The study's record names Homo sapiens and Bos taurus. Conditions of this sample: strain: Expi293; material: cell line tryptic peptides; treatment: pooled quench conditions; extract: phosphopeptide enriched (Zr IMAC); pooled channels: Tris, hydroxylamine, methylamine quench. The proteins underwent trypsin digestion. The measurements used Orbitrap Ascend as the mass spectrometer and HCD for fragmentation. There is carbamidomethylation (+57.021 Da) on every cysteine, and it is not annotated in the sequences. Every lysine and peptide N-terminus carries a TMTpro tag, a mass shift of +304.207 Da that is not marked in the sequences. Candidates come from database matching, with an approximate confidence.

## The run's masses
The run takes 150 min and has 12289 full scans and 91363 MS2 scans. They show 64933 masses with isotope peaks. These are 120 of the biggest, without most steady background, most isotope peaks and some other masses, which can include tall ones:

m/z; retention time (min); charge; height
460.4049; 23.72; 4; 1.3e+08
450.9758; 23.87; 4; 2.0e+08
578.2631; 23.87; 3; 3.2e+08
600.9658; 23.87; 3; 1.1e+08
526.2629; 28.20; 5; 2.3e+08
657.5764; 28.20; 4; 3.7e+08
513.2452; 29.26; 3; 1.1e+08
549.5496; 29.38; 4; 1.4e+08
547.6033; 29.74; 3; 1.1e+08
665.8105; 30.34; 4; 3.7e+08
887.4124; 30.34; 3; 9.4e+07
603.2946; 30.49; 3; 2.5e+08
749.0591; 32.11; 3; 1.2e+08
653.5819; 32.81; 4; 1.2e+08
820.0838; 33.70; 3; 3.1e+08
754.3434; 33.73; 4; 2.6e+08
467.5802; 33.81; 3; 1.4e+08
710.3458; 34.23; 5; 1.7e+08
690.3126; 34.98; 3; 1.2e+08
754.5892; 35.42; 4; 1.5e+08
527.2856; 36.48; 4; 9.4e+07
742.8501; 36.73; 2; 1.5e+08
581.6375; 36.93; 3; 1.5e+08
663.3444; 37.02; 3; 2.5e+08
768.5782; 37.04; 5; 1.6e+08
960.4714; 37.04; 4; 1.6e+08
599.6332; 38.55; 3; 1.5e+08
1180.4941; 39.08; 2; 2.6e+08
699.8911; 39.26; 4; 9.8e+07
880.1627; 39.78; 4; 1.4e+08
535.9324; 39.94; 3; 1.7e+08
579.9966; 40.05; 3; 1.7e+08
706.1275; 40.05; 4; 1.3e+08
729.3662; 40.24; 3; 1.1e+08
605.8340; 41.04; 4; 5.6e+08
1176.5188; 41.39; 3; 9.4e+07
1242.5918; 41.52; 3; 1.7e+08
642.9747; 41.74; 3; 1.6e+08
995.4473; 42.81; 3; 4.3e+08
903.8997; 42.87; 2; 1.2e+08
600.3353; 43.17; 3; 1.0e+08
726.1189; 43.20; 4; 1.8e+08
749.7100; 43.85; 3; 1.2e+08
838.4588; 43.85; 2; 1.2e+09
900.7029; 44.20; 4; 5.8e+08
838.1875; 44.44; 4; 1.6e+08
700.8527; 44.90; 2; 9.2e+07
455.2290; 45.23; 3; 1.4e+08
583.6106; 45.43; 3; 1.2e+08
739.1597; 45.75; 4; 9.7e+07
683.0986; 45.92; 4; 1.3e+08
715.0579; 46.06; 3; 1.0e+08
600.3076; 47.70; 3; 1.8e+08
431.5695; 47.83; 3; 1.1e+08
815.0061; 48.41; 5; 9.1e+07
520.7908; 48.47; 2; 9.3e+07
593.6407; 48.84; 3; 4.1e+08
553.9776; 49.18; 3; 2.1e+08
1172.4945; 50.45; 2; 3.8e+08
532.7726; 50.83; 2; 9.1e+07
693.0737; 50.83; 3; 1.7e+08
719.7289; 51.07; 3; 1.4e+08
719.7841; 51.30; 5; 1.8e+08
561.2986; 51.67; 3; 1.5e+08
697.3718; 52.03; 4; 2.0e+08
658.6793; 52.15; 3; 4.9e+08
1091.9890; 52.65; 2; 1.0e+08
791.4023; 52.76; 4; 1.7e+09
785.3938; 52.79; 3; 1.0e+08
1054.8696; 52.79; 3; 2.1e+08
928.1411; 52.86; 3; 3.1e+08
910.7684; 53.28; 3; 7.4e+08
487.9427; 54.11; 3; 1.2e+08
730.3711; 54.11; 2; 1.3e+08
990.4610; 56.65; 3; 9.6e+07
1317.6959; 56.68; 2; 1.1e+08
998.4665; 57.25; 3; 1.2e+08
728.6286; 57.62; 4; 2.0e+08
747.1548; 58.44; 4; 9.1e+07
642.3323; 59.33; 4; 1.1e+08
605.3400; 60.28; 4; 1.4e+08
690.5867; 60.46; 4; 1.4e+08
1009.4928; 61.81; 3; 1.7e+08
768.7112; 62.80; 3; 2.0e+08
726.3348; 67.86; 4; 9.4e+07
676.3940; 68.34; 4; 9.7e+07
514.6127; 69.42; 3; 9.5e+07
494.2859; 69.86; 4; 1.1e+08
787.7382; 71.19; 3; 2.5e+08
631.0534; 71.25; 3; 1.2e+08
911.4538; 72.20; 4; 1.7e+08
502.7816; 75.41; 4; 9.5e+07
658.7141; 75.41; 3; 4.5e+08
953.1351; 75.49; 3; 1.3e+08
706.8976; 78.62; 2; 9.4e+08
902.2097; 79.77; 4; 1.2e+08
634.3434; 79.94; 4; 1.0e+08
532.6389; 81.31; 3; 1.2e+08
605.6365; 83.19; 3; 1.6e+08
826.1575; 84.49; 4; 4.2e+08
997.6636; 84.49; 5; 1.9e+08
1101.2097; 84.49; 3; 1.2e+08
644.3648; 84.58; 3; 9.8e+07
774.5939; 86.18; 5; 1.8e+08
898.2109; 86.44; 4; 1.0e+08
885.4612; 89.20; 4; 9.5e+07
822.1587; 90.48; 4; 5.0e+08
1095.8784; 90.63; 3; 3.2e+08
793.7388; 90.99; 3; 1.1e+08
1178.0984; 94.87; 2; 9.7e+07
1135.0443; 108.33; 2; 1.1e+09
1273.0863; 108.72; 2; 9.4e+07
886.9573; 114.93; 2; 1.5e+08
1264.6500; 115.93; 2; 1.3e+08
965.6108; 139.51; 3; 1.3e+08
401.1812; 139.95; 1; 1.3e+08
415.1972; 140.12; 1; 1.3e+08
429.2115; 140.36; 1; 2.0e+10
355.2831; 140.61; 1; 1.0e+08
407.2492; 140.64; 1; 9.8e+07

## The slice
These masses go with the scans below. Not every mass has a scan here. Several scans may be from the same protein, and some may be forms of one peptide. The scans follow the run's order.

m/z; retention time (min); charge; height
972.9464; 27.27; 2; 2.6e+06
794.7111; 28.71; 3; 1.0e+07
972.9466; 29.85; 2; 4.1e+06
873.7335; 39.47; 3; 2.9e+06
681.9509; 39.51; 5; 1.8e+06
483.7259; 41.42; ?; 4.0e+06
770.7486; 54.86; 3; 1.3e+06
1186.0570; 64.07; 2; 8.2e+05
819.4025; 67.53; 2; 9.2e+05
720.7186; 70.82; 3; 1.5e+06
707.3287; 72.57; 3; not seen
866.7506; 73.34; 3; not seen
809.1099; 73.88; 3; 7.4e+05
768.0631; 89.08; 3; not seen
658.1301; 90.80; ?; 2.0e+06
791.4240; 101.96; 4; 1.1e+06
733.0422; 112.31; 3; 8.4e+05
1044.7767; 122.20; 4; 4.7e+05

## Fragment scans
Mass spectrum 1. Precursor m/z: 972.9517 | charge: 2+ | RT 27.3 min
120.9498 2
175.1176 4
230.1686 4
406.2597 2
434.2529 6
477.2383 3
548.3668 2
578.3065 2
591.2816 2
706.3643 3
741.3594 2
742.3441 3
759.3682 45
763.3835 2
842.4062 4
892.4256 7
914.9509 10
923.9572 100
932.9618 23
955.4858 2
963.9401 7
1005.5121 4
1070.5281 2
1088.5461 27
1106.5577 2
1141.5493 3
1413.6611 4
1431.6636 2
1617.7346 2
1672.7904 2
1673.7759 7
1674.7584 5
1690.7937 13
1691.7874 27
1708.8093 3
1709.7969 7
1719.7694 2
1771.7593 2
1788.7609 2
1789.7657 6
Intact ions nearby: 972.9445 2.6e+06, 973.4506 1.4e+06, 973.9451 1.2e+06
Top hit: EGSQGELT(+79.97)PANSQSR
Probability: 99%
Competing matches: none close
From: COP9 signalosome complex subunit 1 (GPS1, Q13098)
Labelled peaks: precursor-H3PO4++ (923.9572) | y7 (759.3682) | b8-H3PO4 (1088.5461) | precursor-H2O++ (963.9401) | b6 (892.4256) | b1 (434.2529) | y14-H3PO4 (1413.6611) | y8-H3PO4 (842.4062) | y1 (175.1176) | b7 (1005.5121) | y11-H3PO4 (1141.5493) | b4 (706.3643) | y4 (477.2383) | y7-NH3 (742.3441) | b5 (763.3835) | b3 (578.3065) | y9-H3PO4 (955.4858) | y7-H2O (741.3594) | y5 (591.2816) | a1 (406.2597) | b14-H3PO4 (1672.7904)

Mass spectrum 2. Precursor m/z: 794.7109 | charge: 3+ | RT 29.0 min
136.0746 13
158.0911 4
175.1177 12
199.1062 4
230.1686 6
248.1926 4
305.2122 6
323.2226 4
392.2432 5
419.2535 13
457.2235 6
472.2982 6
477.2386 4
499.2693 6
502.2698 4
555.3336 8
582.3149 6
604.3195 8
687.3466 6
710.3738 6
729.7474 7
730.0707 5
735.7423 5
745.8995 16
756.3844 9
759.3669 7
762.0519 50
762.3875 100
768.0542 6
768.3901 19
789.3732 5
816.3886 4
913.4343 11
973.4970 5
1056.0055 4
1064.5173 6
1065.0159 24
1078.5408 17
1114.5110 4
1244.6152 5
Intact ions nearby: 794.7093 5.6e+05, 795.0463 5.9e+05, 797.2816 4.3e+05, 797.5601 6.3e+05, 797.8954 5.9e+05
Relative to scan 1, the neutral mass is about 437.22 Da heavier. Shared peaks include scan 1's y1, y4 and y7.
Top hit: SPPREGS(+79.97)QGELTPANSQSR
Probability: 85%
Competing matches: none close
From: COP9 signalosome complex subunit 1 (GPS1, Q13098)
Labelled peaks: precursor-H3PO4+++ isotope (762.3875) | precursor-H3PO4+++ (762.0519) | y1 (175.1177) | y7 (759.3669) | cleaved tag (305.2122) | b7-H3PO4++ (499.2693) | b1 (392.2432) | y9 (973.4970) | y4 (477.2386) | y1-NH3 (158.0911)

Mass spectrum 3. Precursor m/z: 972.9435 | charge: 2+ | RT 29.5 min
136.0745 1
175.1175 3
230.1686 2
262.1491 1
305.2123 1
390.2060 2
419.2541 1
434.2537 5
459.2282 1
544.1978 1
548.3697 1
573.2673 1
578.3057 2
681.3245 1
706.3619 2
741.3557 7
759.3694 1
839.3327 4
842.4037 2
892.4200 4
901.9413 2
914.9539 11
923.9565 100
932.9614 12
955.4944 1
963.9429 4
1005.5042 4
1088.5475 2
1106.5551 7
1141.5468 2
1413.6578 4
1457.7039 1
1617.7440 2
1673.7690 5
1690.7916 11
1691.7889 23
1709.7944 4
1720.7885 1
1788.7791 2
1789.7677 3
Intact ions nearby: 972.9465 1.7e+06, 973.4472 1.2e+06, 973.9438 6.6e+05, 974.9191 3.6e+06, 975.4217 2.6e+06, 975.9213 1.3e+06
The same precursor as scan 1, but 2 min later. A modification may sit on another residue here, which would move the fragments between the two sites. The peaks in common include scan 1's b1, b3, b4, b6, b7 and y1.
Top hit: EGSQGELTPANS(+79.97)QSR
Probability: 99%
Competing matches: none close
From: COP9 signalosome complex subunit 1 (GPS1, Q13098)
Labelled peaks: precursor-H3PO4++ (923.9565) | b8 (1106.5551) | y7-H3PO4 (741.3557) | b1 (434.2537) | b7 (1005.5042) | precursor-H2O++ (963.9429) | y7 (839.3327) | b6 (892.4200) | y14-H3PO4 (1413.6578) | y1 (175.1175) | y3 (390.2060) | b8-H2O (1088.5475) | b4 (706.3619) | y11-H3PO4 (1141.5468) | y8-H3PO4 (842.4037) | b3 (578.3057) | cleaved tag (305.2123) | y9-H3PO4 (955.4944) | b12-H3PO4 (1457.7039) | y2 (262.1491) | y5-H3PO4 (573.2673) | y4-H3PO4 (459.2282)

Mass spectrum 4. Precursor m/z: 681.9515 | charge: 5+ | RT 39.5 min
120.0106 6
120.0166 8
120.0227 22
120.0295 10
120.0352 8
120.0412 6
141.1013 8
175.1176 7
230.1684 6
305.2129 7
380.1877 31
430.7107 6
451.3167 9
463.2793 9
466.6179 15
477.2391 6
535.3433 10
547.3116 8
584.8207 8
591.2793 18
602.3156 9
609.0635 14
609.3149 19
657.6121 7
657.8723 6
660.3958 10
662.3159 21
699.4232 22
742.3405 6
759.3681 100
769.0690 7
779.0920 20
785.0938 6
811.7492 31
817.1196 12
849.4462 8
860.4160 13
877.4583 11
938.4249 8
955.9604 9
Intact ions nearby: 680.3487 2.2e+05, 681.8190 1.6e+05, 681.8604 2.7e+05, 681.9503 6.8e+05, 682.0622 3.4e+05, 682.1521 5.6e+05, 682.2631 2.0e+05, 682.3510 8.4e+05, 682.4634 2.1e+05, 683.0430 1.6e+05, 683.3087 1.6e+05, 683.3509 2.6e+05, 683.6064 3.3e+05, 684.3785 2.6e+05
Against scan 2, the neutral mass is about 1023.61 Da heavier. Shared peaks include that scan's y1, y4 and y7.
Top hit: NQIHVKS(+79.97)PPREGSQGELTPANSQSR
Probability: 90%
Competing matches: none close
From: COP9 signalosome complex subunit 1 (GPS1, Q13098)
Labelled peaks: y7 (759.3681) | b16+++ (811.7492) | y7++ (380.1877) | b7-H3PO4++ (699.4232) | y6 (662.3159) | y5 (591.2793) | y8 (860.4160) | b3 (660.3958) | y18++ (955.9604) | b2 (547.3116) | b17+++ (849.4462) | cleaved tag (305.2129) | y1 (175.1176) | y4 (477.2391) | y7-NH3 (742.3405) | y8++ (430.7107)

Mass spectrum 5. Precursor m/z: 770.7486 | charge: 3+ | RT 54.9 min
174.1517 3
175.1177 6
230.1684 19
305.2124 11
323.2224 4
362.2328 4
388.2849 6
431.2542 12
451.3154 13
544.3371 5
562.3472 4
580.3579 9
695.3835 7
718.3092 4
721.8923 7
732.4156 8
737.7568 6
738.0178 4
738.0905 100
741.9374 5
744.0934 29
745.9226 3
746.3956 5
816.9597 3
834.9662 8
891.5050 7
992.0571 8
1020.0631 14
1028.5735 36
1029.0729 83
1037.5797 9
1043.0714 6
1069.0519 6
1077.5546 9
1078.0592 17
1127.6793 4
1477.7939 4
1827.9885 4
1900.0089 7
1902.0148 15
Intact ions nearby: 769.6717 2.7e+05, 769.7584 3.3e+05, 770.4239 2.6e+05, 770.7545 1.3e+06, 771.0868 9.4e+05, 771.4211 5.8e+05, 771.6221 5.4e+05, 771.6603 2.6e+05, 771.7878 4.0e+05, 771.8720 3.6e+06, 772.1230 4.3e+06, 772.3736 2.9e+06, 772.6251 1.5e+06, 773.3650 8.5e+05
Top hit: GS(+79.97)IGENQIKDEK
Probability: 99%
Competing matches: none close
From: Isoform 4 of Caldesmon (CALD1, Q05682-4)
Labelled peaks: precursor-H3PO4+++ (738.0905) | y1 (451.3154) | b2-H3PO4 (431.2542) | cleaved tag (305.2124) | y2 (580.3579) | y9++ (834.9662) | y3 (695.3835) | y10++ (891.5050) | y7++ (741.9374) | b3-H3PO4 (544.3371) | y2-H2O (562.3472) | b1 (362.2328) | y4 (1127.6793) | b10-H3PO4++ (816.9597)

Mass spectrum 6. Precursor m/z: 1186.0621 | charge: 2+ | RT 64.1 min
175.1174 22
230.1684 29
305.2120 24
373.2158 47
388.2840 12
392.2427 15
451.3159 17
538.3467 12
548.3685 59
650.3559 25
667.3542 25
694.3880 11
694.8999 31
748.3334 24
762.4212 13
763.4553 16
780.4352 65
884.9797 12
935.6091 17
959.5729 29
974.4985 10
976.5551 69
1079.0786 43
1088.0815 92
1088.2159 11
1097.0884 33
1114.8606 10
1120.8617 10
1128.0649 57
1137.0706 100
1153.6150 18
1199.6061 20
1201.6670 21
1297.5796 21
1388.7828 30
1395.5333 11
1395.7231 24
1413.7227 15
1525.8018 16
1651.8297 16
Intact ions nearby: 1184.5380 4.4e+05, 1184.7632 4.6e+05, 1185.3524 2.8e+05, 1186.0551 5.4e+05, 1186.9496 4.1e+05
Top hit: SSSTLPVPQPS(+79.97)SAPPT(+79.97)PTR
Probability: 45%
Competing matches: SSSTLPVPQPSS(+79.97)APPT(+79.97)PTR (45%)
From: Retinoblastoma-like protein 2 (RBL2, Q08999)
Labelled peaks, assuming the first: precursor-H3PO4++ (1137.0706) | b7 (976.5551) | b5 (780.4352) | y3 (373.2158) | b4 (667.3542) | y6-H3PO4 (650.3559) | y6 (748.3334) | cleaved tag (305.2120) | y1 (175.1174) | y12-H3PO4 (1297.5796) | b9 (1201.6670) | b13-H3PO4 (1525.8018) | b1 (392.2427) | b5-H2O (762.4212)

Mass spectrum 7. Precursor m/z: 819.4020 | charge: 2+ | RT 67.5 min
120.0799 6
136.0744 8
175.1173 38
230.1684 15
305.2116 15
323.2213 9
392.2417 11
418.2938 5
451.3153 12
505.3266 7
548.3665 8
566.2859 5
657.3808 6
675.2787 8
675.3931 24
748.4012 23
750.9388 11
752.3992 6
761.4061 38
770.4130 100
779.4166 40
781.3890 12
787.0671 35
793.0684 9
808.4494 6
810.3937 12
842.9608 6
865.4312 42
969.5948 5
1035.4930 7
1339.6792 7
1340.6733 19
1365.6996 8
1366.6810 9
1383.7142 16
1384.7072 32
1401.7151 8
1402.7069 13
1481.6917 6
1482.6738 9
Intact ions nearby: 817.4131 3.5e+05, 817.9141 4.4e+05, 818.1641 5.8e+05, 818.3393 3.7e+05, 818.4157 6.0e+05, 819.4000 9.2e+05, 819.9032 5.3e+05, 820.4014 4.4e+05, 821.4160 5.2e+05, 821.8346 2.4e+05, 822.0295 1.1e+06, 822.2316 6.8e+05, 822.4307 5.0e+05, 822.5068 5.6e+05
Top hit: SITS(+79.97)PTTLYDR
Probability: 90%
Competing matches: SIT(+79.97)SPTTLYDR (5%)
From: Retinoblastoma-like protein 2 (RBL2, Q08999)
Labelled peaks, assuming the first: precursor-H3PO4++ (770.4130) | y7 (865.4312) | y1 (175.1173) | b4-H3PO4 (675.3931) | cleaved tag (305.2116) | precursor-H2O++ (810.3937) | b1 (392.2417) | b10-H3PO4 (1365.6996) | imm(Y) (136.0744) | b2 (505.3266) | y9-H3PO4 (1035.4930) | y4 (566.2859)

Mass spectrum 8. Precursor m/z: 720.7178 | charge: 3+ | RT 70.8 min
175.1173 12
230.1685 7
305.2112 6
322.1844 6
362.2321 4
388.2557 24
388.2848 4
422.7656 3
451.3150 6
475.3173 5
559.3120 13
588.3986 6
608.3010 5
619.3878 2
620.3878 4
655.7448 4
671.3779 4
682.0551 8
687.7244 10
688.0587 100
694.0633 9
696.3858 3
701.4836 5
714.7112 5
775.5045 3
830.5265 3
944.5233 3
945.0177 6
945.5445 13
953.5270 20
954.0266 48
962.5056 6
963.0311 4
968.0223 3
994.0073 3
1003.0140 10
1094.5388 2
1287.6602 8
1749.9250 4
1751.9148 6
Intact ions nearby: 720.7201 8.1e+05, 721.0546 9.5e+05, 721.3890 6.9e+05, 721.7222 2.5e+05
Top hit: GILLEDGSES(+79.97)PAKR
Probability: 98%
Competing matches: none close
From: Retinoblastoma-like protein 2 (RBL2, Q08999)
Labelled peaks: precursor-H3PO4+++ (688.0587) | y4++ (388.2557) | y8-H3PO4++ (559.3120) | b6 (945.5445) | y1 (175.1173) | b10-H3PO4 (1287.6602) | b3 (588.3986) | cleaved tag (305.2112) | b13-H3PO4++ isotope (945.0177) | b2 (475.3173) | precursor-H2O+++ (714.7112) | b4 (701.4836) | y8++ (608.3010) | b1 (362.2321) | b5 (830.5265) | y5-H3PO4++ (422.7656) | y4 (775.5045) | b13-H3PO4++ (944.5233)

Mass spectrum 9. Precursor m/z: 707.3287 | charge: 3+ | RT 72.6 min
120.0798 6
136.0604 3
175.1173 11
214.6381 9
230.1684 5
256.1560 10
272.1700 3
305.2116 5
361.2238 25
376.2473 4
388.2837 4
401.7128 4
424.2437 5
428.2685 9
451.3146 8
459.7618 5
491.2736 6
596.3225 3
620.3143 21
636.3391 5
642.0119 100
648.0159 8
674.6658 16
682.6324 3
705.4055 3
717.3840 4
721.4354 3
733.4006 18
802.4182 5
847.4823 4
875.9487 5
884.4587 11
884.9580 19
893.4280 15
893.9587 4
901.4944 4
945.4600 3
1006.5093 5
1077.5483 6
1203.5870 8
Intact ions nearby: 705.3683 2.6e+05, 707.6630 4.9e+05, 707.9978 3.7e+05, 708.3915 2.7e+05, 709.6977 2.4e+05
Top hit: ADEICIAGS(+79.97)PLT(+79.97)PRR
Probability: 99%
Competing matches: none close
From: Retinoblastoma-like protein 2 (RBL2, Q08999)
Labelled peaks: y6-H3PO4++ (361.2238) | b3 (620.3143) | b4 (733.4006) | precursor-H3PO4+++ (674.6658) | b5 (893.4280) | y1 (175.1173) | y4-H3PO4++ (256.1560) | y3 (428.2685) | y3++ (214.6381) | b9-H3PO4 (1203.5870) | b7 (1077.5483) | b2 (491.2736) | cleaved tag (305.2116) | b6 (1006.5093) | b1 (376.2473) | a4 (705.4055) | y8-H3PO4 (945.4600) | y6-H3PO4 (721.4354)

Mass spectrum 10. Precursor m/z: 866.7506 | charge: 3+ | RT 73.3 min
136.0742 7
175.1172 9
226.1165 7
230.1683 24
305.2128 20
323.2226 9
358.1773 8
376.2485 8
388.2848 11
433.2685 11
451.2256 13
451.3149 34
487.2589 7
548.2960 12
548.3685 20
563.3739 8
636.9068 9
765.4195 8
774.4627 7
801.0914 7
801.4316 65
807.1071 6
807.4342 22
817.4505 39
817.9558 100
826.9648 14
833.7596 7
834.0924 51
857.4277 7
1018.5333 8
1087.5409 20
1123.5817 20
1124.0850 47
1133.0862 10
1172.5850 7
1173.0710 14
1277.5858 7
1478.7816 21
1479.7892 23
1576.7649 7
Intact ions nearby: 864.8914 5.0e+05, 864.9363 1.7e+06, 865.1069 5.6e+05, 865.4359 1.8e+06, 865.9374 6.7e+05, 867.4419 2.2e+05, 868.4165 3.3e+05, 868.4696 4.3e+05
Top hit: QAS(+79.97)ES(+79.97)EDDFIKEK
Probability: 90%
Competing matches: none close
From: Ubinuclein-1 (UBN1, Q9NPG3)
Labelled peaks: precursor-H3PO4+++ (834.0924) | y1 (451.3149) | cleaved tag (305.2128) | b1 (433.2685) | y5++ (636.9068) | y4++ (563.3739)

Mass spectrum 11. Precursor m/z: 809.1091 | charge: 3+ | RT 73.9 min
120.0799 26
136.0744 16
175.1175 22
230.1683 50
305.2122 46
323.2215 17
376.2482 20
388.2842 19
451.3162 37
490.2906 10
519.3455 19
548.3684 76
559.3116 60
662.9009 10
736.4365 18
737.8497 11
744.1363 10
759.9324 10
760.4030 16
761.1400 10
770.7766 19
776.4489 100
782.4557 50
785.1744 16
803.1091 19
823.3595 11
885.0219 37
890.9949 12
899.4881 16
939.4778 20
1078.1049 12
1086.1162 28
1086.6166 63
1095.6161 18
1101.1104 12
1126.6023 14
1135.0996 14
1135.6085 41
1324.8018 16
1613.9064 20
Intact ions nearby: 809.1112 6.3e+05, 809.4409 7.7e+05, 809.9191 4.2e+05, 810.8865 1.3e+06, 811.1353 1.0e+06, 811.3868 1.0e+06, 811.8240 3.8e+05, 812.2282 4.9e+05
Top hit: ANS(+79.97)PSLFGTEGKPK
Probability: 99%
Competing matches: none close
From: SH3 domain-containing kinase-binding protein 1 (SH3KBP1, Q96B97)
Labelled peaks: precursor-H3PO4+++ (776.4489) | y2 (548.3684) | b3-H3PO4 (559.3116) | cleaved tag (305.2122) | y1 (451.3162) | y11++ (885.0219) | imm(F) (120.0799) | b1 (376.2482) | b12++ (939.4778) | precursor-H2O+++ (803.1091) | y4++ (519.3455) | y8++ (736.4365) | y7 (1324.8018) | b5-H2O (823.3595) | y7++ (662.9009) | b2 (490.2906)

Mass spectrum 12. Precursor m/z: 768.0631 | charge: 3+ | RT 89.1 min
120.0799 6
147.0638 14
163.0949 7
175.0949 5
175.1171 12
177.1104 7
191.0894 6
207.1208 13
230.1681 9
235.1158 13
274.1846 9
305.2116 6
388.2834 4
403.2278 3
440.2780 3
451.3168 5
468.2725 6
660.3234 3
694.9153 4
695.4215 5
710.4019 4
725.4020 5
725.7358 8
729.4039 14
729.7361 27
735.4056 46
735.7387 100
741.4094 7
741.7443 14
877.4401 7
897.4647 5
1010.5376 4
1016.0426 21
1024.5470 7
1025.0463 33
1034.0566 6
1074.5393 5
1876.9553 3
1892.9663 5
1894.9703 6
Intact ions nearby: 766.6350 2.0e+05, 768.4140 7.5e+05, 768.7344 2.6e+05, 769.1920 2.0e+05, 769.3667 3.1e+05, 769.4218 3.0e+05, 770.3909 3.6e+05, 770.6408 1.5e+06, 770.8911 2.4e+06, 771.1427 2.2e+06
Top hit: YIEVFKSS(+79.97)QEEVR
Probability: 60%
Competing matches: YIEVFKS(+79.97)SQEEVR (40%)
From: Heterogeneous nuclear ribonucleoprotein F (HNRNPF, P52597)
Labelled peaks, assuming the first: precursor-H3PO4+++ isotope (735.7387) | precursor-H3PO4+++ (735.4056) | y1 (175.1171) | y2 (274.1846) | b9-NH3++ (877.4401) | imm(F) (120.0799) | cleaved tag (305.2116) | b1 (468.2725) | b6++ isotope (695.4215) | b6++ (694.9153) | b3 (710.4019) | y5 (660.3234) | y3 (403.2278) | a1 (440.2780)

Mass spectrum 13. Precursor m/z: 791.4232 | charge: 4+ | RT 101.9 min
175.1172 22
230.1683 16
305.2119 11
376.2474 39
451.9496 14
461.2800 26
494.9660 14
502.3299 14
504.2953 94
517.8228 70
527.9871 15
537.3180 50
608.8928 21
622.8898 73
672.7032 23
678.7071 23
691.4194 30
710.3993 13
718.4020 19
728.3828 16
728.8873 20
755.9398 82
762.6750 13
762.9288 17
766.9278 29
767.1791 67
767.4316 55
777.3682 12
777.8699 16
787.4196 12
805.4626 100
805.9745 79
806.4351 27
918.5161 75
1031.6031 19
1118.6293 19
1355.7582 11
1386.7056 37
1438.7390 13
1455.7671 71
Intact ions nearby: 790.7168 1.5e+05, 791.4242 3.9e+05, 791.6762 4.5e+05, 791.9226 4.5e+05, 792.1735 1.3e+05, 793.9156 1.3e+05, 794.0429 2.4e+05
Top hit: APEKPLHEVPS(+79.97)GNSLLSSETILR
Probability: 90%
Competing matches: APEKPLHEVPSGNS(+79.97)LLSSETILR (5%)
From: SH3 domain-containing kinase-binding protein 1 (SH3KBP1, Q96B97)
Labelled peaks, assuming the first: b8+++ (504.2953) | b8++ (755.9398) | y8 (918.5161) | b6++ (622.8898) | y14-H3PO4 (1455.7671) | b4++ (517.8228) | precursor-H3PO4++++ isotope (767.1791) | precursor-H3PO4++++ 2nd isotope (767.4316) | b9+++ (537.3180) | b1 (376.2474) | b7++ (691.4194) | precursor-H3PO4++++ (766.9278) | b7+++ (461.2800) | y1 (175.1172) | y14-H3PO4++ isotope (728.8873) | y10 (1118.6293) | y9 (1031.6031) | y6 (718.4020) | y14-H3PO4++ (728.3828) | y14++ isotope (777.8699) | y4 (502.3299) | y14++ (777.3682) | y7-H2O (787.4196) | cleaved tag (305.2119)

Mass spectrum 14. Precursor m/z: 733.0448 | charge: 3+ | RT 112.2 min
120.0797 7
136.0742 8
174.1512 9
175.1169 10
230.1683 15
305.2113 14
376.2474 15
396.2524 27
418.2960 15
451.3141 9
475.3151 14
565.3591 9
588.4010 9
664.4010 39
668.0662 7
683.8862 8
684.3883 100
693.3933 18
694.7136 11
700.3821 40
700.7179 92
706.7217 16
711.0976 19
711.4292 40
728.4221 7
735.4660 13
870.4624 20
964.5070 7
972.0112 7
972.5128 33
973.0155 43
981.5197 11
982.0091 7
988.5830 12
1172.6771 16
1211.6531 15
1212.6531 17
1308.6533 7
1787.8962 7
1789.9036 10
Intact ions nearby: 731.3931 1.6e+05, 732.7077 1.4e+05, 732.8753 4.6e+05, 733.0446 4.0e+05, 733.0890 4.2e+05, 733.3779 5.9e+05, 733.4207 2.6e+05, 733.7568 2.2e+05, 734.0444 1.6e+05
Top hit: IFYYFSNS(+79.97)PSKR
Probability: 65%
Competing matches: IFYYFS(+79.97)NSPSKR (15%); IFYY(+79.97)FSNSPSKR (10%)
From: Retinoblastoma-like protein 2 (RBL2, Q08999)
Labelled peaks, assuming the first: precursor-H3PO4+++ isotope (700.7179) | precursor-H3PO4+++ (700.3821) | y4++ (396.2524) | b1 (418.2960) | cleaved tag (305.2113) | y1 (175.1169) | b2 (565.3591) | imm(Y) (136.0742) | b3 (728.4221) | b8-H3PO4 (1308.6533) | imm(F) (120.0797)

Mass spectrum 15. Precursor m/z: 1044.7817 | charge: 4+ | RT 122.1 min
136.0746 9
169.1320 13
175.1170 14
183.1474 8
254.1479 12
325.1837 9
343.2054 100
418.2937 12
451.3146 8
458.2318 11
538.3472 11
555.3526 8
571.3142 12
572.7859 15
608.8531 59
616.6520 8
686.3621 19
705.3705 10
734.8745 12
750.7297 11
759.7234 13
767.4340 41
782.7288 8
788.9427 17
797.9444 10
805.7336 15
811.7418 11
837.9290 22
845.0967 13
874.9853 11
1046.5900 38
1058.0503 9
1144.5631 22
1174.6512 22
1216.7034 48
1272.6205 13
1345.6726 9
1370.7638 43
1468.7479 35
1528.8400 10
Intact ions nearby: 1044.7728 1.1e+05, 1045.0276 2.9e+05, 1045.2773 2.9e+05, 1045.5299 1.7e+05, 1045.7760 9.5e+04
Top hit: IHCKS(+79.97)PPPSPGPLGYSSVGTPVGAPLS(+79.97)PVLDPAR
Probability: 98%
Competing matches: none close
From: Zinc finger protein ZIC 5 (ZIC5, Q96T25)
Labelled peaks: y3 (343.2054) | b5-H3PO4++ (608.8531) | b5-H3PO4 (1216.7034) | y14-H3PO4 (1370.7638) | y7 (767.4340) | y10-H3PO4 (1046.5900) | y14 (1468.7479) | y10 (1144.5631) | y12-H3PO4 (1174.6512) | b9-H2O++ (837.9290) | y10++ (572.7859) | y1 (175.1170) | y12 (1272.6205) | b15+++ (759.7234) | y14++ (734.8745) | b1 (418.2937) | y5 (571.3142) | internal PVG (254.1479) | y4 (458.2318) | b11-H3PO4++ (874.9853) | b9-H3PO4++ (797.9444) | y16-H3PO4 (1528.8400) | b14+++ (705.3705) | b20-H2O++ (1345.6726) | internal GPLG (325.1837) | imm(Y) (136.0746) | b2 (555.3526)

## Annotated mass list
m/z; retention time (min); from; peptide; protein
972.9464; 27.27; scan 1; EGSQGELT(+79.97)PANSQSR; GPS1
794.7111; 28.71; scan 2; SPPREGS(+79.97)QGELTPANSQSR; GPS1
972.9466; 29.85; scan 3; EGSQGELTPANS(+79.97)QSR; GPS1
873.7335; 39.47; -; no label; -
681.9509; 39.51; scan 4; NQIHVKS(+79.97)PPREGSQGELTPANSQSR; GPS1
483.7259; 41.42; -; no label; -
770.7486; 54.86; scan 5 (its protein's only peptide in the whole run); GS(+79.97)IGENQIKDEK; CALD1 (rests on one peptide)
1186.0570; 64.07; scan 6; SSSTLPVPQPS(+79.97)SAPPT(+79.97)PTR (site uncertain); RBL2
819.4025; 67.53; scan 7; SITS(+79.97)PTTLYDR (site uncertain); RBL2
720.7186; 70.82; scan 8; GILLEDGSES(+79.97)PAKR; RBL2
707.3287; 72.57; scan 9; ADEICIAGS(+79.97)PLT(+79.97)PRR; RBL2
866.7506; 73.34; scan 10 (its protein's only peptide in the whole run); QAS(+79.97)ES(+79.97)EDDFIKEK; UBN1 (rests on one peptide)
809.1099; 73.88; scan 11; ANS(+79.97)PSLFGTEGKPK; SH3KBP1
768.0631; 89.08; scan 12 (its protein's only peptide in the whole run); YIEVFKSS(+79.97)QEEVR (site uncertain); HNRNPF (rests on one peptide)
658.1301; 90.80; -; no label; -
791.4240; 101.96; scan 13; APEKPLHEVPS(+79.97)GNSLLSSETILR (site uncertain); SH3KBP1
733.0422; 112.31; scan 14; IFYYFSNS(+79.97)PSKR (site uncertain); RBL2
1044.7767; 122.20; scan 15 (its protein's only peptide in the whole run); IHCKS(+79.97)PPPSPGPLGYSSVGTPVGAPLS(+79.97)PVLDPAR; ZIC5 (rests on one peptide)

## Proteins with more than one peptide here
- Scans 1, 2, 3 and 4: 3 peptides of COP9 signalosome complex subunit 1 (GPS1, Q13098). These scans cover residues 462-486 of its 491 residues.
- Scans 6, 7, 8, 9 and 14: 5 peptides of Retinoblastoma-like protein 2 (RBL2, Q08999). These scans cover residues 631-645, 659-669, 971-989, 1073-1084 and 1103-1116 of its 1139 residues.
- Scans 11 and 13: 2 peptides of SH3 domain-containing kinase-binding protein 1 (SH3KBP1, Q96B97). These scans cover residues 69-91 and 585-598 of its 665 residues.